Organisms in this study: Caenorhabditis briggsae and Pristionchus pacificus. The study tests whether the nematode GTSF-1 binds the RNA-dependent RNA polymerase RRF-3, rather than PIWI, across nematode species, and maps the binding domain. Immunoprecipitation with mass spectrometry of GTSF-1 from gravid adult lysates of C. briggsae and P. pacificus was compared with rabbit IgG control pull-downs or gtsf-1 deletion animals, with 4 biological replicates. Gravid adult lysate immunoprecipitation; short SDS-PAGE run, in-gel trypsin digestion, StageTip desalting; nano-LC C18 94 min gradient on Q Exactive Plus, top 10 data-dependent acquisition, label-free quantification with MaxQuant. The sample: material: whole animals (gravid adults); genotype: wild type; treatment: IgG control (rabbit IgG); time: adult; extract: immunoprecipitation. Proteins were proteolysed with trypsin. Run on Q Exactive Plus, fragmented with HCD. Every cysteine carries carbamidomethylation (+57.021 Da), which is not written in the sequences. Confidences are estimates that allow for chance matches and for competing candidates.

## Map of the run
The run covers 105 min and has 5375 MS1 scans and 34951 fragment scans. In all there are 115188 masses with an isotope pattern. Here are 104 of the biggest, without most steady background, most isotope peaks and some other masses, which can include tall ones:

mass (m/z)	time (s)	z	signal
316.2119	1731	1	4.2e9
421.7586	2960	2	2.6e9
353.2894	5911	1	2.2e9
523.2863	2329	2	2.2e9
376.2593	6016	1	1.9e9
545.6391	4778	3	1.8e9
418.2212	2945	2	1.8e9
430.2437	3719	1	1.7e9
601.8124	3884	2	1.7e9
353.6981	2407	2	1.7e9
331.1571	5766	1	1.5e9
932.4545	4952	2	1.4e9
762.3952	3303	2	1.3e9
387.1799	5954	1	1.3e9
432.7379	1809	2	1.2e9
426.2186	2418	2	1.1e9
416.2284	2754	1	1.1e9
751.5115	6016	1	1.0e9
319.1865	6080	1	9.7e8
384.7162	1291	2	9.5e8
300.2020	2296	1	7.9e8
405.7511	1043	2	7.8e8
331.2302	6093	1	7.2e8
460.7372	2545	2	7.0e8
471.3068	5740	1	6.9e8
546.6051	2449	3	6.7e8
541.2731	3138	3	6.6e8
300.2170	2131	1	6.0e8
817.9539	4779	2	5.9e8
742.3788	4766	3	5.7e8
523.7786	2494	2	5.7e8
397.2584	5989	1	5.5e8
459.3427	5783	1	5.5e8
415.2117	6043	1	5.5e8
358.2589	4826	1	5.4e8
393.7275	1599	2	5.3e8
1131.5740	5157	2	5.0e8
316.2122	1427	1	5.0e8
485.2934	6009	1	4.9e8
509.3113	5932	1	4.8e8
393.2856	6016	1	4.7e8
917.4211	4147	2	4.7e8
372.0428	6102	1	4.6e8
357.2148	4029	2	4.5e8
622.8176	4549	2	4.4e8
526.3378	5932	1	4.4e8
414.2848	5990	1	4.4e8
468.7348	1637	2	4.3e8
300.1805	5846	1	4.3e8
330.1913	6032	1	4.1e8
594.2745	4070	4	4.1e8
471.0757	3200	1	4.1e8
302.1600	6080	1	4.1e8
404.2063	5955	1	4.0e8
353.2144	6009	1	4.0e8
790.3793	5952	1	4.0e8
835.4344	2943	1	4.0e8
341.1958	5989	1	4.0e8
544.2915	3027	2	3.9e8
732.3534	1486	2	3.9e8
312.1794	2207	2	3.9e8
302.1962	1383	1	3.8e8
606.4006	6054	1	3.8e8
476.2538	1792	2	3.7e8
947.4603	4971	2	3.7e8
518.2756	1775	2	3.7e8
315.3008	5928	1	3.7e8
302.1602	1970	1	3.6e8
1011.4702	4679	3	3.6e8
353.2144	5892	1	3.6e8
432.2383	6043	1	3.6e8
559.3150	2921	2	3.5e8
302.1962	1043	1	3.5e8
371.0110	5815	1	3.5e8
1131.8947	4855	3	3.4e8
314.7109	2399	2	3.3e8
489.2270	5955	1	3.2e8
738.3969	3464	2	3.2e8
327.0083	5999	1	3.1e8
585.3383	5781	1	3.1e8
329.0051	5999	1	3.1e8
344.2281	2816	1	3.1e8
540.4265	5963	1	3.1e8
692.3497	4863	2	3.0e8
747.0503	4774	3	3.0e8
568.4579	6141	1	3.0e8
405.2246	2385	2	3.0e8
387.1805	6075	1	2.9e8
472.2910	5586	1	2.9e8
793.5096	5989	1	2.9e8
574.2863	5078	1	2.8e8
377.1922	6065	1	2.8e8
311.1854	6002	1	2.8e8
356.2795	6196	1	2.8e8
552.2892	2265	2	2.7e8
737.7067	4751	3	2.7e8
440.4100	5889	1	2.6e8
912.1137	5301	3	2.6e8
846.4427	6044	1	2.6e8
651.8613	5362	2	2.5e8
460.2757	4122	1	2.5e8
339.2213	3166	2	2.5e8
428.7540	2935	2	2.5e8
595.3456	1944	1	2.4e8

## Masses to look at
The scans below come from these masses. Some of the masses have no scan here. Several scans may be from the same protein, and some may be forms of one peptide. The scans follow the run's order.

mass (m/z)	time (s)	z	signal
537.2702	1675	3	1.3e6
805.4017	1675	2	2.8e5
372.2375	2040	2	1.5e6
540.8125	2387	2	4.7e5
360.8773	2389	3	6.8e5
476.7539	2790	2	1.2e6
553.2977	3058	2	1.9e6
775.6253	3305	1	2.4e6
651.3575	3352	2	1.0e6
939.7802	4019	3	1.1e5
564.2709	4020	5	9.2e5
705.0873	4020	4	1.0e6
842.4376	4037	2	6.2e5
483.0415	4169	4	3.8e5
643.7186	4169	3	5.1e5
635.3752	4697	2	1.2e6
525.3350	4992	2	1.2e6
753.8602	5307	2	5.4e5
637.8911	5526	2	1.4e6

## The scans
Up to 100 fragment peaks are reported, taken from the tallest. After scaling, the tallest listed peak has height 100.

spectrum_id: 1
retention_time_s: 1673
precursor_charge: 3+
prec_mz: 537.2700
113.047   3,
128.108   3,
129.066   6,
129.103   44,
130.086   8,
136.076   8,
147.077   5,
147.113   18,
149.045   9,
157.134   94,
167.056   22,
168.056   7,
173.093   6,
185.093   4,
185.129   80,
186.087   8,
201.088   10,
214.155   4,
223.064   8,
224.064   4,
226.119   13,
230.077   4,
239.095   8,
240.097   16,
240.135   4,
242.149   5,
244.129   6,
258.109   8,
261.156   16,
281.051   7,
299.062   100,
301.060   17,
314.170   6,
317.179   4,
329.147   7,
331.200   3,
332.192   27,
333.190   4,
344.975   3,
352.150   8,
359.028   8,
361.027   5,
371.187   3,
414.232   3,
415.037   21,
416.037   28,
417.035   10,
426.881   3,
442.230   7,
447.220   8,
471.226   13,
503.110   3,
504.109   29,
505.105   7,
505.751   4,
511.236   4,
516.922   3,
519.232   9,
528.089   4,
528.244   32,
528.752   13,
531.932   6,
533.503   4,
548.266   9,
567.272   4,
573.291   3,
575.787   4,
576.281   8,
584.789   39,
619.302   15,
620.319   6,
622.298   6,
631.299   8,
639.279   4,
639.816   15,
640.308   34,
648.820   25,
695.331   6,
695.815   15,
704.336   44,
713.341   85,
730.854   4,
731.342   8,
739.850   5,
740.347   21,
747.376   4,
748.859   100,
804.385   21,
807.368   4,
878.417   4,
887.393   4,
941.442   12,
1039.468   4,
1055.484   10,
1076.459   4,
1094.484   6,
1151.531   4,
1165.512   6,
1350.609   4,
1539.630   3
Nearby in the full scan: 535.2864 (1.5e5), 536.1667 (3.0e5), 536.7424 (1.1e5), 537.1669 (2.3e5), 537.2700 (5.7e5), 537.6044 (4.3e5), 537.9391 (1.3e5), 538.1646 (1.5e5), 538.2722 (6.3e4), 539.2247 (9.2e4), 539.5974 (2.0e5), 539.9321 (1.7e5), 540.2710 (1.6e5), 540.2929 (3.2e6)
Peptide: LAEQLNHGQATDANK, firm
Assignments: 129.103 (y(1)-H2O) | 130.086 (y(1)-NH3) | 147.113 (y(1)) | 157.134 (a(2)) | 173.093 (int. AT) | 185.129 (b(2)) | 186.087 (int. GQ) | 201.088 (int. AE) | 214.155 (int. QL-CO) | 240.097 (int. EQ-H2O) | 242.149 (int. QL) | 244.129 (y(2)-NH3) | 258.109 (int. EQ) | 261.156 (y(2)) | 314.170 (b(3)) | 329.147 (int. AEQ) | 332.192 (y(3)) | 414.232 (a(4)) | 442.230 (b(4)) | 447.220 (y(4)) | 471.226 (y(9)++) | 528.244 (y(10)++) | 548.266 (y(5)) | 573.291 (b(11)-H2O++) | 575.787 (y(11)-H2O++) | 576.281 (y(11)-NH3++) | 584.789 (y(11)++) | 619.302 (y(6)) | 631.299 (b(12)-NH3++) | 639.816 (b(12)++) | 640.308 (y(12)-NH3++) | 648.820 (y(12)++) | 704.336 (y(13)-H2O++) | 713.341 (y(13)++) | 739.850 (y(14)-H2O++) | 740.347 (y(14)-NH3++) | 748.859 (y(14)++) | 804.385 (y(8)) | 941.442 (y(9)) | 1055.484 (y(10)) | 1151.531 (y(11)-NH3)

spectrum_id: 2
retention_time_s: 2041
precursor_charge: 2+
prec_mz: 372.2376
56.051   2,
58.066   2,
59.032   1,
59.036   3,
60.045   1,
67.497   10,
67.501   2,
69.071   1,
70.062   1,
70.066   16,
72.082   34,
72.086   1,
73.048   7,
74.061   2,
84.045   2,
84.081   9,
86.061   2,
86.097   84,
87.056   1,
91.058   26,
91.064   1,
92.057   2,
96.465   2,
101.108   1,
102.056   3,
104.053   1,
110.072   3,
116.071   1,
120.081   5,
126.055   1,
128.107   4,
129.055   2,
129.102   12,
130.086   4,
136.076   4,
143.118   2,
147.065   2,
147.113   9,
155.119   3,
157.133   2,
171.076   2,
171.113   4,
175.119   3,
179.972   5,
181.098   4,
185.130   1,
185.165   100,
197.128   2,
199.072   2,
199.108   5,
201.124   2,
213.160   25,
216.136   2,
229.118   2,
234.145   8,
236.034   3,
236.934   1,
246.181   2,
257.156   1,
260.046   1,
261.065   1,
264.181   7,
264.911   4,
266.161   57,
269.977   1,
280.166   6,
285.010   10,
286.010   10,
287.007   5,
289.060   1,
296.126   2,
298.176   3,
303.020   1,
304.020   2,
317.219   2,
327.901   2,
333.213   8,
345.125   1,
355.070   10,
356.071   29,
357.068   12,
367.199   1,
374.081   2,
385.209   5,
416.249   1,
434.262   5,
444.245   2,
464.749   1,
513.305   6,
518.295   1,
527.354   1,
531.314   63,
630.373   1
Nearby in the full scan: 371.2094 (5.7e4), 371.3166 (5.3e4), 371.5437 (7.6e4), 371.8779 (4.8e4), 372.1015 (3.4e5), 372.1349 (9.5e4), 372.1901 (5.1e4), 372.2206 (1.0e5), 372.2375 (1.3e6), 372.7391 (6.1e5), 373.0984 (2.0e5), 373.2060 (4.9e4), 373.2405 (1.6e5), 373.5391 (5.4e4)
Peptide: LVPTVSK, good
Assignments: 60.045 (imm. S) | 70.066 (imm. P) | 72.082 (imm. V) | 74.061 (imm. T) | 84.081 (imm. K-NH3) | 86.097 (imm. L/I) | 101.108 (imm. K) | 129.102 (y(1)-H2O) | 130.086 (y(1)-NH3) | 147.113 (y(1)) | 171.113 (int. PT-CO) | 181.098 (int. PT-H2O) | 185.165 (a(2)) | 197.128 (int. VP) | 199.108 (int. PT) | 201.124 (int. TV) | 213.160 (b(2)) | 216.136 (y(2)-H2O) | 234.145 (y(2)) | 257.156 (y(5)-H2O++) | 266.161 (y(5)++) | 280.166 (int. VPT-H2O) | 298.176 (int. VPT) | 333.213 (y(3)) | 385.209 (int. PTVS) | 416.249 (y(4)-H2O) | 434.262 (y(4)) | 513.305 (y(5)-H2O) | 531.314 (y(5))

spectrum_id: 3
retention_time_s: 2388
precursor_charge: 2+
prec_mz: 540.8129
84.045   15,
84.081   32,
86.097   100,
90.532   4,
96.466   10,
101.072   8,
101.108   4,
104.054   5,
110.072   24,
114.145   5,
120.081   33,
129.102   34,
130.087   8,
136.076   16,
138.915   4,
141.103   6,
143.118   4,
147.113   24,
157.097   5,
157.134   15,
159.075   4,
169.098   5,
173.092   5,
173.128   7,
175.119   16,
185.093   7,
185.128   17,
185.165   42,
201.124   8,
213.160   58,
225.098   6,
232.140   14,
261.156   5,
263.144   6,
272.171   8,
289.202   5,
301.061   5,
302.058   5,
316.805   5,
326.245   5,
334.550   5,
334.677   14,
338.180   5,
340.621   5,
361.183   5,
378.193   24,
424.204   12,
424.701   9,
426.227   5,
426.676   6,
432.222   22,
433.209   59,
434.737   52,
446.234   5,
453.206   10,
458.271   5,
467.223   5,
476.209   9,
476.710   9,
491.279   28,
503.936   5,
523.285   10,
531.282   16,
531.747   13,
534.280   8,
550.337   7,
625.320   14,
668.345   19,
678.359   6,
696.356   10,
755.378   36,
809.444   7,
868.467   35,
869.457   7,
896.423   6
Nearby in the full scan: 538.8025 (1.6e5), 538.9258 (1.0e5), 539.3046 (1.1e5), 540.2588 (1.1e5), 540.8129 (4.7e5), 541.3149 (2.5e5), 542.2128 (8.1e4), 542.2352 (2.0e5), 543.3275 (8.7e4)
Peptide: VLLSHVAEGR, firm
Assignments: 84.045 (imm. E-H2O) | 86.097 (imm. L/I) | 110.072 (imm. H) | 173.128 (int. LS-CO) | 175.119 (y(1)) | 185.165 (a(2)) | 201.124 (int. LS) | 213.160 (b(2)) | 225.098 (int. SH) | 232.140 (y(2)) | 326.245 (b(3)) | 334.677 (y(6)++) | 338.180 (int. LSH) | 361.183 (y(3)) | 378.193 (y(7)++) | 426.227 (y(8)-NH3++) | 432.222 (y(4)) | 434.737 (y(8)++) | 491.279 (y(9)++) | 531.282 (y(5)) | 550.337 (b(5)) | 668.345 (y(6)) | 755.378 (y(7)) | 868.467 (y(8))

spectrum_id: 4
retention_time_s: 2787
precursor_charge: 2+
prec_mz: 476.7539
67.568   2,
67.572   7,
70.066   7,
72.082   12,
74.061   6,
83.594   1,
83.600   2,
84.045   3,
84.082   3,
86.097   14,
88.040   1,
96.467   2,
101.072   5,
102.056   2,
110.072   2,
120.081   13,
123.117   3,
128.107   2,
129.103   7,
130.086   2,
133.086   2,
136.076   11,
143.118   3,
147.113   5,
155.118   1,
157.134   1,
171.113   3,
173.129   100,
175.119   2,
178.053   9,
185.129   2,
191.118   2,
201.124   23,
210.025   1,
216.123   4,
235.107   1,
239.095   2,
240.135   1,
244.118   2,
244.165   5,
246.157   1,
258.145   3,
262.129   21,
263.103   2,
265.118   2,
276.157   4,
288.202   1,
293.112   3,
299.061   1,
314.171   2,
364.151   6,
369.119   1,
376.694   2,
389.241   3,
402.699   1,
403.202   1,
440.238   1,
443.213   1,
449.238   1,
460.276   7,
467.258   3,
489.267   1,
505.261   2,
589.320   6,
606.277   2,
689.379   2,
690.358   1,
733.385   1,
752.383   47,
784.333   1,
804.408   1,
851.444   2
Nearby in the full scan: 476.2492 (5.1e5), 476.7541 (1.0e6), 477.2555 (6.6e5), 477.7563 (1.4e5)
Peptide: TVYEALEK, firm
Assignments: 72.082 (imm. V) | 74.061 (a(1)) | 84.045 (imm. E-H2O) | 84.082 (imm. K-NH3) | 86.097 (imm. L/I) | 102.056 (imm. E) | 129.103 (y(1)-H2O) | 130.086 (y(1)-NH3) | 136.076 (imm. Y) | 147.113 (y(1)) | 157.134 (int. AL-CO) | 173.129 (a(2)) | 185.129 (int. AL) | 201.124 (b(2)) | 258.145 (y(2)-H2O) | 265.118 (int. YE-CO) | 276.157 (y(2)) | 293.112 (int. YE) | 314.171 (int. EAL) | 364.151 (int. YEA) | 376.694 (y(6)++) | 389.241 (y(3)) | 443.213 (int. EALE) | 460.276 (y(4)) | 589.320 (y(5)) | 752.383 (y(6)) | 851.444 (y(7))

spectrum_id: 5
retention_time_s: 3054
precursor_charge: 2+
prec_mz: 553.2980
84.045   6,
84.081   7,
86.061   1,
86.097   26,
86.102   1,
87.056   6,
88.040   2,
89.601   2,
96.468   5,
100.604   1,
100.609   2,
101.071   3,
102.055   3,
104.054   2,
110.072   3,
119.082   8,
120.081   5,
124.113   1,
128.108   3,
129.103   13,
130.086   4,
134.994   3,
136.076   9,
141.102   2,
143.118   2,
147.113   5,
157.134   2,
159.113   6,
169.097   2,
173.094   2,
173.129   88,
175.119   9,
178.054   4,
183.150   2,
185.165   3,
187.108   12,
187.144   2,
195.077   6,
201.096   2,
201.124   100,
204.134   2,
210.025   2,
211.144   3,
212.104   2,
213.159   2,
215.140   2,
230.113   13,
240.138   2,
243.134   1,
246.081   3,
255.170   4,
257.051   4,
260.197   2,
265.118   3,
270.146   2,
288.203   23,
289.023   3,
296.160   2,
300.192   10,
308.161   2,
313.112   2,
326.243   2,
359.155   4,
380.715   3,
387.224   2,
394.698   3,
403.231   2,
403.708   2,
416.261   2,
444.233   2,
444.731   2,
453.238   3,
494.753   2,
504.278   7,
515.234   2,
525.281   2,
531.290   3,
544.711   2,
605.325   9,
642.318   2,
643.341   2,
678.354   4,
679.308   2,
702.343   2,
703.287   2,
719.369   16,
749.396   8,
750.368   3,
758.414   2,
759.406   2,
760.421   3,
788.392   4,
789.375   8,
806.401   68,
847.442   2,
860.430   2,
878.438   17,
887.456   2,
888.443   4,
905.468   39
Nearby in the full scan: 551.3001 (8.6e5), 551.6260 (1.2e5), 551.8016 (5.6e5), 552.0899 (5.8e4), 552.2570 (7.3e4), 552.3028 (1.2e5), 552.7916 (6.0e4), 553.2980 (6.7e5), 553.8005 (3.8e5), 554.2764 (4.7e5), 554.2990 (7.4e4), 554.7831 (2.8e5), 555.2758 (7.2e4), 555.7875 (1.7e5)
Peptide: SLVSNTTDLR, firm
Assignments: 86.097 (imm. L/I) | 87.056 (imm. N) | 88.040 (imm. D) | 159.113 (int. VS-CO) | 169.097 (int. VS-H2O) | 173.129 (a(2)) | 175.119 (y(1)) | 185.165 (int. LV-CO) | 187.108 (int. VS) | 201.124 (b(2)) | 213.159 (int. LV) | 288.203 (y(2)) | 300.192 (b(3)) | 387.224 (b(4)) | 394.698 (y(7)-H2O++) | 403.231 (y(3)) | 403.708 (y(7)++) | 444.233 (y(8)-H2O++) | 444.731 (y(8)-H2O++ iso1) | 453.238 (y(8)++) | 504.278 (y(4)) | 605.325 (y(5)) | 702.343 (y(6)-NH3) | 719.369 (y(6)) | 788.392 (y(7)-H2O) | 789.375 (y(7)-NH3) | 806.401 (y(7)) | 887.456 (y(8)-H2O) | 888.443 (y(8)-NH3) | 905.468 (y(8))

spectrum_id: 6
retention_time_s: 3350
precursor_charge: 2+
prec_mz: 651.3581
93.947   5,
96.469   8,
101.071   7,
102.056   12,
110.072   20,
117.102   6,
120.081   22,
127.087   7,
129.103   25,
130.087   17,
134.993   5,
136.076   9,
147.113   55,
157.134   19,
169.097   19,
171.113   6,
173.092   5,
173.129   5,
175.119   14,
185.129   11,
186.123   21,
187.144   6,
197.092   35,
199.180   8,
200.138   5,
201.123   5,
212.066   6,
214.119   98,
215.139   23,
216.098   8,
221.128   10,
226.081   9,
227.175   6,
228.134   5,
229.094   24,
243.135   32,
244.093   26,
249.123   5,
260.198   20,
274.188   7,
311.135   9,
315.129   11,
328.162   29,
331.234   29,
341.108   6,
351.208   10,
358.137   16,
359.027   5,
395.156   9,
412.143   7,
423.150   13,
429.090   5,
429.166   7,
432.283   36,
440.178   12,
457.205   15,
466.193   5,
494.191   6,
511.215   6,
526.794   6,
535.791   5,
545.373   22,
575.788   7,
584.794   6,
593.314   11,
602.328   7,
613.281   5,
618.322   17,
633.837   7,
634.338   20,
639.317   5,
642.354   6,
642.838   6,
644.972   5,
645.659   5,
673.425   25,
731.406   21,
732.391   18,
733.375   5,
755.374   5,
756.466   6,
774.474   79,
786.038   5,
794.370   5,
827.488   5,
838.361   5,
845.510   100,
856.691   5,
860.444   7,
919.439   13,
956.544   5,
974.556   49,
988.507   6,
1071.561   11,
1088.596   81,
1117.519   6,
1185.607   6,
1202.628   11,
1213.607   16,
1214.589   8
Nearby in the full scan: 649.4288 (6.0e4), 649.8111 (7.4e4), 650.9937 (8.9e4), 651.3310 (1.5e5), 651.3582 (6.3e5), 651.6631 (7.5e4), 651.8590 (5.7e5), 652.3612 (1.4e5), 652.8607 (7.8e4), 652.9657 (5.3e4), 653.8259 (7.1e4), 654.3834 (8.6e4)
Peptide: VNNEATQLTALK, firm
Assignments: 101.071 (imm. Q) | 102.056 (imm. E) | 129.103 (y(1)-H2O) | 130.087 (y(1)-NH3) | 147.113 (y(1)) | 157.134 (int. AL-CO) | 173.092 (int. AT) | 185.129 (int. AL) | 186.123 (a(2)) | 187.144 (int. LT-CO) | 197.092 (b(2)-NH3) | 214.119 (b(2)) | 215.139 (int. LT) | 216.098 (int. NE-CO) | 226.081 (int. NE-H2O) | 229.094 (int. NN) | 244.093 (int. NE) | 260.198 (y(2)) | 311.135 (b(3)-NH3) | 315.129 (int. NEA) | 328.162 (b(3)) | 331.234 (y(3)) | 358.137 (int. NNE) | 432.283 (y(4)) | 440.178 (b(4)-NH3) | 457.205 (b(4)) | 511.215 (b(5)-NH3) | 535.791 (y(10)-H2O++) | 593.314 (y(11)-NH3++) | 642.354 (parent-H2O++) | 642.838 (parent-NH3++) | 673.425 (y(6)) | 756.466 (y(7)-H2O) | 774.474 (y(7)) | 845.510 (y(8)) | 956.544 (y(9)-H2O) | 974.556 (y(9)) | 1071.561 (y(10)-NH3) | 1088.596 (y(10)) | 1185.607 (y(11)-NH3) | 1202.628 (y(11))

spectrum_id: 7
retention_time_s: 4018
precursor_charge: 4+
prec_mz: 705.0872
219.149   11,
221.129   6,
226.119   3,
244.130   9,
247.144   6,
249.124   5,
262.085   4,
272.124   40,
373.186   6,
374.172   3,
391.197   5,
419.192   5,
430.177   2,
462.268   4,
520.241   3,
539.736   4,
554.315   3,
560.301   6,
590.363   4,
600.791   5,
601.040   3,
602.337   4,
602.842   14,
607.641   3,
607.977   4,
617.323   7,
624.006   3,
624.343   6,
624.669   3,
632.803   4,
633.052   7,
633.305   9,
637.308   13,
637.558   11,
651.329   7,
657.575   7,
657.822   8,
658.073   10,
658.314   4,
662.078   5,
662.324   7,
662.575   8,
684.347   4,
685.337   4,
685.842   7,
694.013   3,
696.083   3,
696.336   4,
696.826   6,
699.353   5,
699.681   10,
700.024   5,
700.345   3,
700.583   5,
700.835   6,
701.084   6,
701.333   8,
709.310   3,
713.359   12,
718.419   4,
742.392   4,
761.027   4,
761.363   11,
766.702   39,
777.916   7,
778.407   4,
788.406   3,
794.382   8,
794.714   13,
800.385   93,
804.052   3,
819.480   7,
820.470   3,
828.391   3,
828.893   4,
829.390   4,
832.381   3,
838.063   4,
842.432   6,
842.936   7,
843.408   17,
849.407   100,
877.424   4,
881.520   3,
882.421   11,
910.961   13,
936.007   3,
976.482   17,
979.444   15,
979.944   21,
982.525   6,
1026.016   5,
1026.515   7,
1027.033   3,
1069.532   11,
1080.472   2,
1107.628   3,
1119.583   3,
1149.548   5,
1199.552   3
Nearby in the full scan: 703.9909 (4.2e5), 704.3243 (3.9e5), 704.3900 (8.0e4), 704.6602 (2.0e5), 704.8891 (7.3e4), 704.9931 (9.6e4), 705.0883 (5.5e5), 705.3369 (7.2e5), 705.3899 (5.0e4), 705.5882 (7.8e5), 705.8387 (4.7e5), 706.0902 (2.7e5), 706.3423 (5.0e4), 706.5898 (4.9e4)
Peptide: GDVFTCSVMHEALHNHYTQKSISR, firm
Assignments: 219.149 (int. VF-CO) | 221.129 (int. FT-CO) | 244.130 (a(3)) | 247.144 (int. VF) | 249.124 (int. FT) | 262.085 (int. TC) | 272.124 (b(3)) | 391.197 (a(4)) | 419.192 (b(4)) | 462.268 (y(4)) | 520.241 (b(5)) | 560.301 (y(9)++) | 590.363 (y(5)) | 607.641 (y(15)+++) | 607.977 (y(15)+++ iso1) | 617.323 (y(10)++) | 637.308 (y(21)++++) | 637.558 (y(21)++++ iso1) | 651.329 (y(16)+++) | 662.078 (y(22)++++) | 662.324 (y(22)++++ iso1) | 662.575 (y(22)++++ iso2) | 684.347 (y(17)+++) | 700.583 (parent-H2O++++) | 700.835 (parent-NH3++++) | 701.084 (parent-NH3++++ iso1) | 701.333 (parent-NH3++++ iso2) | 713.359 (y(18)+++) | 718.419 (y(6)) | 742.392 (y(12)++) | 766.702 (y(19)+++) | 777.916 (y(13)++) | 800.385 (y(20)+++) | 842.432 (y(14)++) | 842.936 (y(14)++ iso1) | 849.407 (y(21)+++) | 882.421 (y(22)+++) | 910.961 (y(15)++) | 976.482 (y(16)++) | 982.525 (y(8)) | 1026.016 (y(17)++) | 1026.515 (y(17)++ iso1) | 1069.532 (y(18)++) | 1119.583 (y(9)) | 1149.548 (y(19)++)

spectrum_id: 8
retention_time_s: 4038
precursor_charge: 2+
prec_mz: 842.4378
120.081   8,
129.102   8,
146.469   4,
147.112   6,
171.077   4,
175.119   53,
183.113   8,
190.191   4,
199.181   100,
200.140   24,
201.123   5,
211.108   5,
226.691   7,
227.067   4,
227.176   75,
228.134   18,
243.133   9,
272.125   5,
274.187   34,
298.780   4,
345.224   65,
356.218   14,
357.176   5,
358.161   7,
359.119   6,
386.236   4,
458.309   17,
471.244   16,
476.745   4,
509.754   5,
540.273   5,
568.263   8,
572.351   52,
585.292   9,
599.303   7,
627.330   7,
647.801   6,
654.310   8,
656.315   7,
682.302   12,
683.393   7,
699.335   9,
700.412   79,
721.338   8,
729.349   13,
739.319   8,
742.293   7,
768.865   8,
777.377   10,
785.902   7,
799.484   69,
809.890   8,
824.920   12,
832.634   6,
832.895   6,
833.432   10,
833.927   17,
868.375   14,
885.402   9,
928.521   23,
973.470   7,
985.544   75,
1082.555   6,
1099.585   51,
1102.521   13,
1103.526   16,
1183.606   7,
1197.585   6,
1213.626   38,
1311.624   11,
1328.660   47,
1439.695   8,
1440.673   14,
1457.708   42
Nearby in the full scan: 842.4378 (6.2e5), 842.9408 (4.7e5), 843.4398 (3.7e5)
Peptide: LLEDNNGEVQNLAVR, firm
Assignments: 175.119 (y(1)) | 199.181 (a(2)) | 200.140 (int. VQ-CO) | 227.176 (b(2)) | 228.134 (int. VQ) | 243.133 (int. LE) | 274.187 (y(2)) | 345.224 (y(3)) | 356.218 (b(3)) | 357.176 (int. EVQ) | 358.161 (int. LED) | 359.119 (int. EDN) | 458.309 (y(4)) | 471.244 (b(4)) | 568.263 (b(5)-NH3) | 572.351 (y(5)) | 585.292 (b(5)) | 656.315 (y(12)-NH3++) | 682.302 (b(6)-NH3) | 683.393 (y(6)-NH3) | 699.335 (b(6)) | 700.412 (y(6)) | 729.349 (y(13)++) | 739.319 (b(7)-NH3) | 777.377 (y(14)-NH3++) | 785.902 (y(14)++) | 799.484 (y(7)) | 833.432 (parent-H2O++) | 833.927 (parent-NH3++) | 868.375 (b(8)-NH3) | 885.402 (b(8)) | 928.521 (y(8)) | 985.544 (y(9)) | 1082.555 (y(10)-NH3) | 1099.585 (y(10)) | 1213.626 (y(11)) | 1311.624 (y(12)-NH3) | 1328.660 (y(12)) | 1439.695 (y(13)-H2O) | 1440.673 (y(13)-NH3) | 1457.708 (y(13))

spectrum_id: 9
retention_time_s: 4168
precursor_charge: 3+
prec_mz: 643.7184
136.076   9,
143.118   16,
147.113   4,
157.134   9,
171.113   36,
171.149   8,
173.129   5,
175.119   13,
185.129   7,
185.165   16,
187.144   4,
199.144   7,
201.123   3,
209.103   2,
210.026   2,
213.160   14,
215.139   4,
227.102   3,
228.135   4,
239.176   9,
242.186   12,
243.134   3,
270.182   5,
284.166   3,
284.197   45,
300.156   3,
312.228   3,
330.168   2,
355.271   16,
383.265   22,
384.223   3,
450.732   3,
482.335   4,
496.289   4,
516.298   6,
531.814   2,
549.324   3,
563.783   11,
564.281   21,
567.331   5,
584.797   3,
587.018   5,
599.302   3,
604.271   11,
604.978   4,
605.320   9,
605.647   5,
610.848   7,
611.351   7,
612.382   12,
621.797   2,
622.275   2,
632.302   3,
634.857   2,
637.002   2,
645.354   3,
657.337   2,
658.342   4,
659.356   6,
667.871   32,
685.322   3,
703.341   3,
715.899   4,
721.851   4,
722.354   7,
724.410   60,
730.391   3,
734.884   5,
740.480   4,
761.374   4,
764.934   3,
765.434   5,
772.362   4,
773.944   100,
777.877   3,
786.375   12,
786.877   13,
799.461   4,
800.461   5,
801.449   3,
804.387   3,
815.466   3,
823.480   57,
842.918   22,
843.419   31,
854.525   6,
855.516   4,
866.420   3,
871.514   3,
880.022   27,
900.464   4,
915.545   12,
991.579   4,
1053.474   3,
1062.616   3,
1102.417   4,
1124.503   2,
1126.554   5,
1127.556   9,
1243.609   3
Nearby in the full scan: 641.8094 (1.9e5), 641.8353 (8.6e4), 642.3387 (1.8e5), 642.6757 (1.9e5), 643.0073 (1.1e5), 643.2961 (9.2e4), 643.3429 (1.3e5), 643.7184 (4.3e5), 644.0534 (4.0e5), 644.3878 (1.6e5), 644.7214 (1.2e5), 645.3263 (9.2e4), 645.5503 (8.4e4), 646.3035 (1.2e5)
Peptide: VALVVLNSAAHNKPNLIR, firm
Assignments: 143.118 (a(2)) | 157.134 (int. AL-CO) | 171.113 (b(2)) | 171.149 (int. VV-CO) | 175.119 (y(1)) | 185.129 (int. AL) | 185.165 (int. LV-CO) | 199.144 (int. VV) | 209.103 (int. AH) | 213.160 (int. LV) | 228.135 (int. LN) | 284.197 (b(3)) | 312.228 (int. LVV) | 383.265 (b(4)) | 482.335 (b(5)) | 496.289 (y(8)++) | 531.814 (y(9)++) | 549.324 (y(15)+++) | 567.331 (y(10)++) | 587.018 (y(16)+++) | 610.848 (y(11)++) | 611.351 (y(11)++ iso1) | 612.382 (y(5)) | 659.356 (y(12)-NH3++) | 667.871 (y(12)++) | 715.899 (y(13)-NH3++) | 724.410 (y(13)++) | 740.480 (y(6)) | 764.934 (b(15)++) | 765.434 (y(14)-NH3++) | 773.944 (y(14)++) | 823.480 (y(15)++) | 854.525 (y(7)) | 871.514 (y(16)-NH3++) | 880.022 (y(16)++) | 915.545 (y(17)++) | 991.579 (y(8)) | 1062.616 (y(9))
Likely co-fragmented peptide: LKIESIDPEKDYGVYR [z=3] - 242.186 (b(2)) | 355.271 (b(3)) | 657.337 (y(5)) | 772.362 (y(6)) | 799.461 (b(7)) | 900.464 (y(7)) | 1126.554 (y(9))

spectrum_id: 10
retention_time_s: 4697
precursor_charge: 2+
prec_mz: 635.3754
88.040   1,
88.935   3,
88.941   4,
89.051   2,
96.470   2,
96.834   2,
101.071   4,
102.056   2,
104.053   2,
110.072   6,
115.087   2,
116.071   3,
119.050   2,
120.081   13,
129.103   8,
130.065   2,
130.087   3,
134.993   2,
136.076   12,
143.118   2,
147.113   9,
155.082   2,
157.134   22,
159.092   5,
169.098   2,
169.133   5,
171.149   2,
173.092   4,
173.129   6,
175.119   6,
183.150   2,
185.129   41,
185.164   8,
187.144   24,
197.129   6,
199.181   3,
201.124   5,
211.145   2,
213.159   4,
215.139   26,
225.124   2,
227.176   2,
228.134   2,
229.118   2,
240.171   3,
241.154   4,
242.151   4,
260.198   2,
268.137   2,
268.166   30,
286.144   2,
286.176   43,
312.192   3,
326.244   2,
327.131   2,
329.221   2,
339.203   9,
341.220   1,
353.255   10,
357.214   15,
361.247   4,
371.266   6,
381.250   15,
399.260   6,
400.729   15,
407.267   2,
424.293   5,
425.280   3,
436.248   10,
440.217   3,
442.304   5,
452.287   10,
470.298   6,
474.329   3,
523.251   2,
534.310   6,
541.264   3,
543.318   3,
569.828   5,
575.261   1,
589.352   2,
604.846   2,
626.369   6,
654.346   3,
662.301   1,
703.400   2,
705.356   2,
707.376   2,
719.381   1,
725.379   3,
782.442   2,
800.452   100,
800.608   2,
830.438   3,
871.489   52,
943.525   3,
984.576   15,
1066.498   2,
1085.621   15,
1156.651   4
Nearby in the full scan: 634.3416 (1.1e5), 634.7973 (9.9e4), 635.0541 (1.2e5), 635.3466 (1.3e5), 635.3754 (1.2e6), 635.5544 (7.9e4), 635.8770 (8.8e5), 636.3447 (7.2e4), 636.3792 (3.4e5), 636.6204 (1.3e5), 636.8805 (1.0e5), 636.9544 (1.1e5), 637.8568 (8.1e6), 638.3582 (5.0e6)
Peptide: LATLAPNDLTLK, firm
Assignments: 88.040 (imm. D) | 129.103 (y(1)-H2O) | 130.087 (y(1)-NH3) | 147.113 (y(1)) | 155.082 (int. AT-H2O) | 157.134 (a(2)) | 169.098 (int. AP) | 173.092 (int. AT) | 185.129 (b(2)) | 187.144 (int. TL-CO) | 197.129 (int. TL-H2O) | 201.124 (int. DL-CO) | 215.139 (int. TL) | 229.118 (int. DL) | 260.198 (y(2)) | 268.166 (b(3)-H2O) | 286.176 (b(3)) | 327.131 (int. PND) | 357.214 (int. ATLA) | 361.247 (y(3)) | 371.266 (a(4)) | 381.250 (b(4)-H2O) | 399.260 (b(4)) | 400.729 (y(7)++) | 436.248 (y(8)++) | 440.217 (int. PNDL) | 442.304 (a(5)) | 452.287 (b(5)-H2O) | 470.298 (b(5)) | 474.329 (y(4)) | 534.310 (y(10)-H2O++) | 541.264 (int. PNDLT) | 543.318 (y(10)++) | 569.828 (y(11)-H2O++) | 589.352 (y(5)) | 626.369 (parent-H2O++) | 654.346 (int. PNDLTL) | 703.400 (y(6)) | 782.442 (y(7)-H2O) | 800.452 (y(7)) | 871.489 (y(8)) | 984.576 (y(9)) | 1085.621 (y(10)) | 1156.651 (y(11))

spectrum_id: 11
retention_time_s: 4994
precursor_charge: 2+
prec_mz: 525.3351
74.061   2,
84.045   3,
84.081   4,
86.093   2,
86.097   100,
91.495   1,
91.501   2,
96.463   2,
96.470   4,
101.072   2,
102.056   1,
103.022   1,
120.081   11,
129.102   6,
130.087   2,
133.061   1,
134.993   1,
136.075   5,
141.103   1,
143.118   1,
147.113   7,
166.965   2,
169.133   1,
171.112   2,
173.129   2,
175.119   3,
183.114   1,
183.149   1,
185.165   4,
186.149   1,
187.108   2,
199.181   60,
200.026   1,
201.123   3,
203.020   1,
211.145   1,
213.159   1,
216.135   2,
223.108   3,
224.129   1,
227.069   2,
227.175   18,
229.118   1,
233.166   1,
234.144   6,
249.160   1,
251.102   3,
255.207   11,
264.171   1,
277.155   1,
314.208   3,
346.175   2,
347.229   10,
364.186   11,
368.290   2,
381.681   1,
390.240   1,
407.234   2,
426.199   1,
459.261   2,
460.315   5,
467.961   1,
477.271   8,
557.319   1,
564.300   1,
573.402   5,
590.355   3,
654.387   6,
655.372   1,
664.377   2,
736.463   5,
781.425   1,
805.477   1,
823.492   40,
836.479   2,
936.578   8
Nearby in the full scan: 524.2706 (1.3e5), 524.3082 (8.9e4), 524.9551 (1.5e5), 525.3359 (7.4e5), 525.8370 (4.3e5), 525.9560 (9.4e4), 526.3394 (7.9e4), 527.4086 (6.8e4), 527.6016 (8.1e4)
Peptide: LLSYLILSK, firm
Assignments: 84.081 (imm. K-NH3) | 86.097 (imm. L/I) | 129.102 (y(1)-H2O) | 130.087 (y(1)-NH3) | 136.075 (imm. Y) | 147.113 (y(1)) | 173.129 (int. LS-CO) | 183.114 (int. LS-H2O) | 199.181 (a(2)) | 201.123 (int. LS) | 216.135 (y(2)-H2O) | 223.108 (int. SY-CO) | 227.175 (b(2)) | 234.144 (y(2)) | 249.160 (int. YL-CO) | 251.102 (int. SY) | 277.155 (int. YL) | 314.208 (b(3)) | 346.175 (int. LSY-H2O) | 347.229 (y(3)) | 364.186 (int. LSY) | 390.240 (int. YLI) | 459.261 (b(4)-H2O) | 460.315 (y(4)) | 477.271 (b(4)) | 573.402 (y(5)) | 590.355 (b(5)) | 736.463 (y(6)) | 805.477 (y(7)-H2O) | 823.492 (y(7)) | 936.578 (y(8))

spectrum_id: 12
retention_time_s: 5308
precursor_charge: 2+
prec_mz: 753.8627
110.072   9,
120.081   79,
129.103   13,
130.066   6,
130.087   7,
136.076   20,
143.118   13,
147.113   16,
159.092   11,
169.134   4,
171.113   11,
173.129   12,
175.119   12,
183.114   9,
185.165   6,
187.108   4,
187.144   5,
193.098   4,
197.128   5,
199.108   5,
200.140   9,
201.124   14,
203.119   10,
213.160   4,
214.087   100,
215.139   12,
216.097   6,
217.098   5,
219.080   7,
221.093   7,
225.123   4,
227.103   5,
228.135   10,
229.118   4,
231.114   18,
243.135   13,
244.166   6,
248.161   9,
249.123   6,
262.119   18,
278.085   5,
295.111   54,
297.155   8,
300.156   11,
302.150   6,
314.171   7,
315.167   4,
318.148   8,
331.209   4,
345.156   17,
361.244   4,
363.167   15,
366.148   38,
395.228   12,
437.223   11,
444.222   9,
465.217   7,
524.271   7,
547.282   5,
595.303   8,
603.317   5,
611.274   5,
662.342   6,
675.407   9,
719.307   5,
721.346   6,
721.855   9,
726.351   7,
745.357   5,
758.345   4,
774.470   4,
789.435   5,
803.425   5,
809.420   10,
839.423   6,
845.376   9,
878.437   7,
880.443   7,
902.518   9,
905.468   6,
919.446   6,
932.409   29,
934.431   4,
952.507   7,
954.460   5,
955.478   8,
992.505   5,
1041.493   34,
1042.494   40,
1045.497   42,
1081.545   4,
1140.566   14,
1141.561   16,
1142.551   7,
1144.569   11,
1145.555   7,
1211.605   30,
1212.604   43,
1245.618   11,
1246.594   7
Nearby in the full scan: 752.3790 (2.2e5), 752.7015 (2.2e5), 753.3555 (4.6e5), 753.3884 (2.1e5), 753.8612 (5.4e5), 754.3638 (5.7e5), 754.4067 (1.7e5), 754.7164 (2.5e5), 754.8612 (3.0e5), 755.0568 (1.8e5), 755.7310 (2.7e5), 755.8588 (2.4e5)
Peptide: FM[Oxidation]AVSDLMAEFTK with an M+1 precursor, good
Assignments: 120.081 (imm. F) | 129.103 (y(1)-H2O) | 130.087 (y(1)-NH3) | 147.113 (y(1)) | 231.114 (b(2)-CH4SO) | 248.161 (y(2)) | 295.111 (b(2)) | 302.150 (b(3)-CH4SO) | 318.148 (int. M[Oxidation]AV) | 366.148 (b(3)) | 395.228 (y(3)) | 437.223 (a(4)) | 465.217 (b(4)) | 524.271 (y(4)) | 595.303 (y(5)) | 726.351 (y(6)) | 954.460 (y(8)) | 1041.493 (y(9)) | 1042.494 (y(9) iso1) | 1140.566 (y(10)) | 1141.561 (y(10) iso1) | 1211.605 (y(11)) | 1212.604 (y(11) iso1)

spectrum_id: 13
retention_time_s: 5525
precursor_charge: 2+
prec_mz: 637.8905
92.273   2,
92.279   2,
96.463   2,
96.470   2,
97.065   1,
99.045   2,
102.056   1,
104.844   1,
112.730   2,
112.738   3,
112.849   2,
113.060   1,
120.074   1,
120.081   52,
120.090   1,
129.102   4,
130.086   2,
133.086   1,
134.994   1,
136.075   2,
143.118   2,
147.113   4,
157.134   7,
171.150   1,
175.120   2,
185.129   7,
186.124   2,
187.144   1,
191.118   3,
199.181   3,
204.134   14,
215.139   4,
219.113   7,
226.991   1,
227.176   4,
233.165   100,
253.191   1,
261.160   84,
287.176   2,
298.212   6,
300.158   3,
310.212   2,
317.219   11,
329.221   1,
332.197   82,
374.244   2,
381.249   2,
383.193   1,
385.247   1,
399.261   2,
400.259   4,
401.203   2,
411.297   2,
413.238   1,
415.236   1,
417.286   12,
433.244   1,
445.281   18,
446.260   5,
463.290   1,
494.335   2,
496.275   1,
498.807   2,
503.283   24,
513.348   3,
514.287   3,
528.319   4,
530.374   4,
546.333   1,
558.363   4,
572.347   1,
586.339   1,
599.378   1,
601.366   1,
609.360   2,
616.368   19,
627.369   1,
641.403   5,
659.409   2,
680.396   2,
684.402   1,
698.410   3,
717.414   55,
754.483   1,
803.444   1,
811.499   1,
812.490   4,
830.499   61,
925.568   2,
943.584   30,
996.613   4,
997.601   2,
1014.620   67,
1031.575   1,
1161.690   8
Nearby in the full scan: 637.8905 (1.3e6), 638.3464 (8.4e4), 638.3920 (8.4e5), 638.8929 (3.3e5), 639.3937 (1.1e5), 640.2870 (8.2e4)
Peptide: LFALLTLGELGK, firm
Assignments: 102.056 (imm. E) | 120.081 (imm. F) | 129.102 (y(1)-H2O) | 130.086 (y(1)-NH3) | 147.113 (y(1)) | 157.134 (int. AL-CO) | 185.129 (int. AL) | 186.124 (y(2)-H2O) | 187.144 (int. LT-CO) | 191.118 (int. FA-CO) | 199.181 (int. LL-CO) | 204.134 (y(2)) | 215.139 (int. LT) | 219.113 (int. FA) | 227.176 (int. LL) | 233.165 (a(2)) | 261.160 (b(2)) | 298.212 (int. ALL) | 300.158 (int. LGE) | 317.219 (y(3)) | 332.197 (b(3)) | 385.247 (int. LTLG) | 399.261 (int. ALLT) | 401.203 (int. TLGE) | 413.238 (int. LGEL) | 417.286 (a(4)) | 445.281 (b(4)) | 446.260 (y(4)) | 463.290 (y(9)-H2O++) | 498.807 (y(10)-H2O++) | 503.283 (y(5)) | 530.374 (a(5)) | 558.363 (b(5)) | 572.347 (y(11)-H2O++) | 616.368 (y(6)) | 641.403 (b(6)-H2O) | 659.409 (b(6)) | 717.414 (y(7)) | 754.483 (b(7)-H2O) | 812.490 (y(8)-H2O) | 830.499 (y(8)) | 925.568 (y(9)-H2O) | 943.584 (y(9)) | 996.613 (y(10)-H2O) | 997.601 (y(10)-NH3) | 1014.620 (y(10)) | 1161.690 (y(11))

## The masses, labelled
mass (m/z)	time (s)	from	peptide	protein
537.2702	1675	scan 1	LAEQLNHGQATDANK	Cand-1 (A0A2A6C1F5)
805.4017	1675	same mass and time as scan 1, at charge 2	LAEQLNHGQATDANK	Cand-1 (A0A2A6C1F5)
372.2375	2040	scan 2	LVPTVSK	Cand-1 (A0A2A6C1F5)
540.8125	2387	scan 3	VLLSHVAEGR	Cand-1 (A0A2A6C1F5)
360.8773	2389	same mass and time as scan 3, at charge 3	VLLSHVAEGR	Cand-1 (A0A2A6C1F5)
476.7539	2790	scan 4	TVYEALEK	Cand-1 (A0A2A6C1F5)
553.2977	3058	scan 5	SLVSNTTDLR	Cand-1 (A0A2A6C1F5)
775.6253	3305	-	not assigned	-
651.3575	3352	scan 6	VNNEATQLTALK	Cand-1 (A0A2A6C1F5)
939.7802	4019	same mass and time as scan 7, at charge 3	GDVFTCSVMHEALHNHYTQKSISR	-
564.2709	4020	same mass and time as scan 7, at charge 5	GDVFTCSVMHEALHNHYTQKSISR	-
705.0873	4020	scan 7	GDVFTCSVMHEALHNHYTQKSISR	-
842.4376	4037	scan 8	LLEDNNGEVQNLAVR	Cand-1 (A0A2A6C1F5)
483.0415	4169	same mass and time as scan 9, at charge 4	VALVVLNSAAHNKPNLIR	Cand-1 (A0A2A6C1F5)
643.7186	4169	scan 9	VALVVLNSAAHNKPNLIR	Cand-1 (A0A2A6C1F5)
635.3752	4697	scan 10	LATLAPNDLTLK	Cand-1 (A0A2A6C1F5)
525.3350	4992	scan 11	LLSYLILSK	Cand-1 (A0A2A6C1F5)
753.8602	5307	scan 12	FM[Oxidation]AVSDLMAEFTK with an M+1 precursor	Cand-1 (A0A2A6C1F5)
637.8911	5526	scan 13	LFALLTLGELGK	Cand-1 (A0A2A6C1F5)

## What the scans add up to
- Scans 1, 2, 3, 4, 5, 6, 8, 9, 10, 11, 12 and 13: 12 peptides of Cand-1 (WBGene00280363, A0A2A6C1F5, Pristionchus pacificus). These scans cover residues 104-116, 136-150, 256-265, 538-544, 629-640, 834-860, 1046-1063, 1142-1162 and 1221-1238 of its 1252 residues.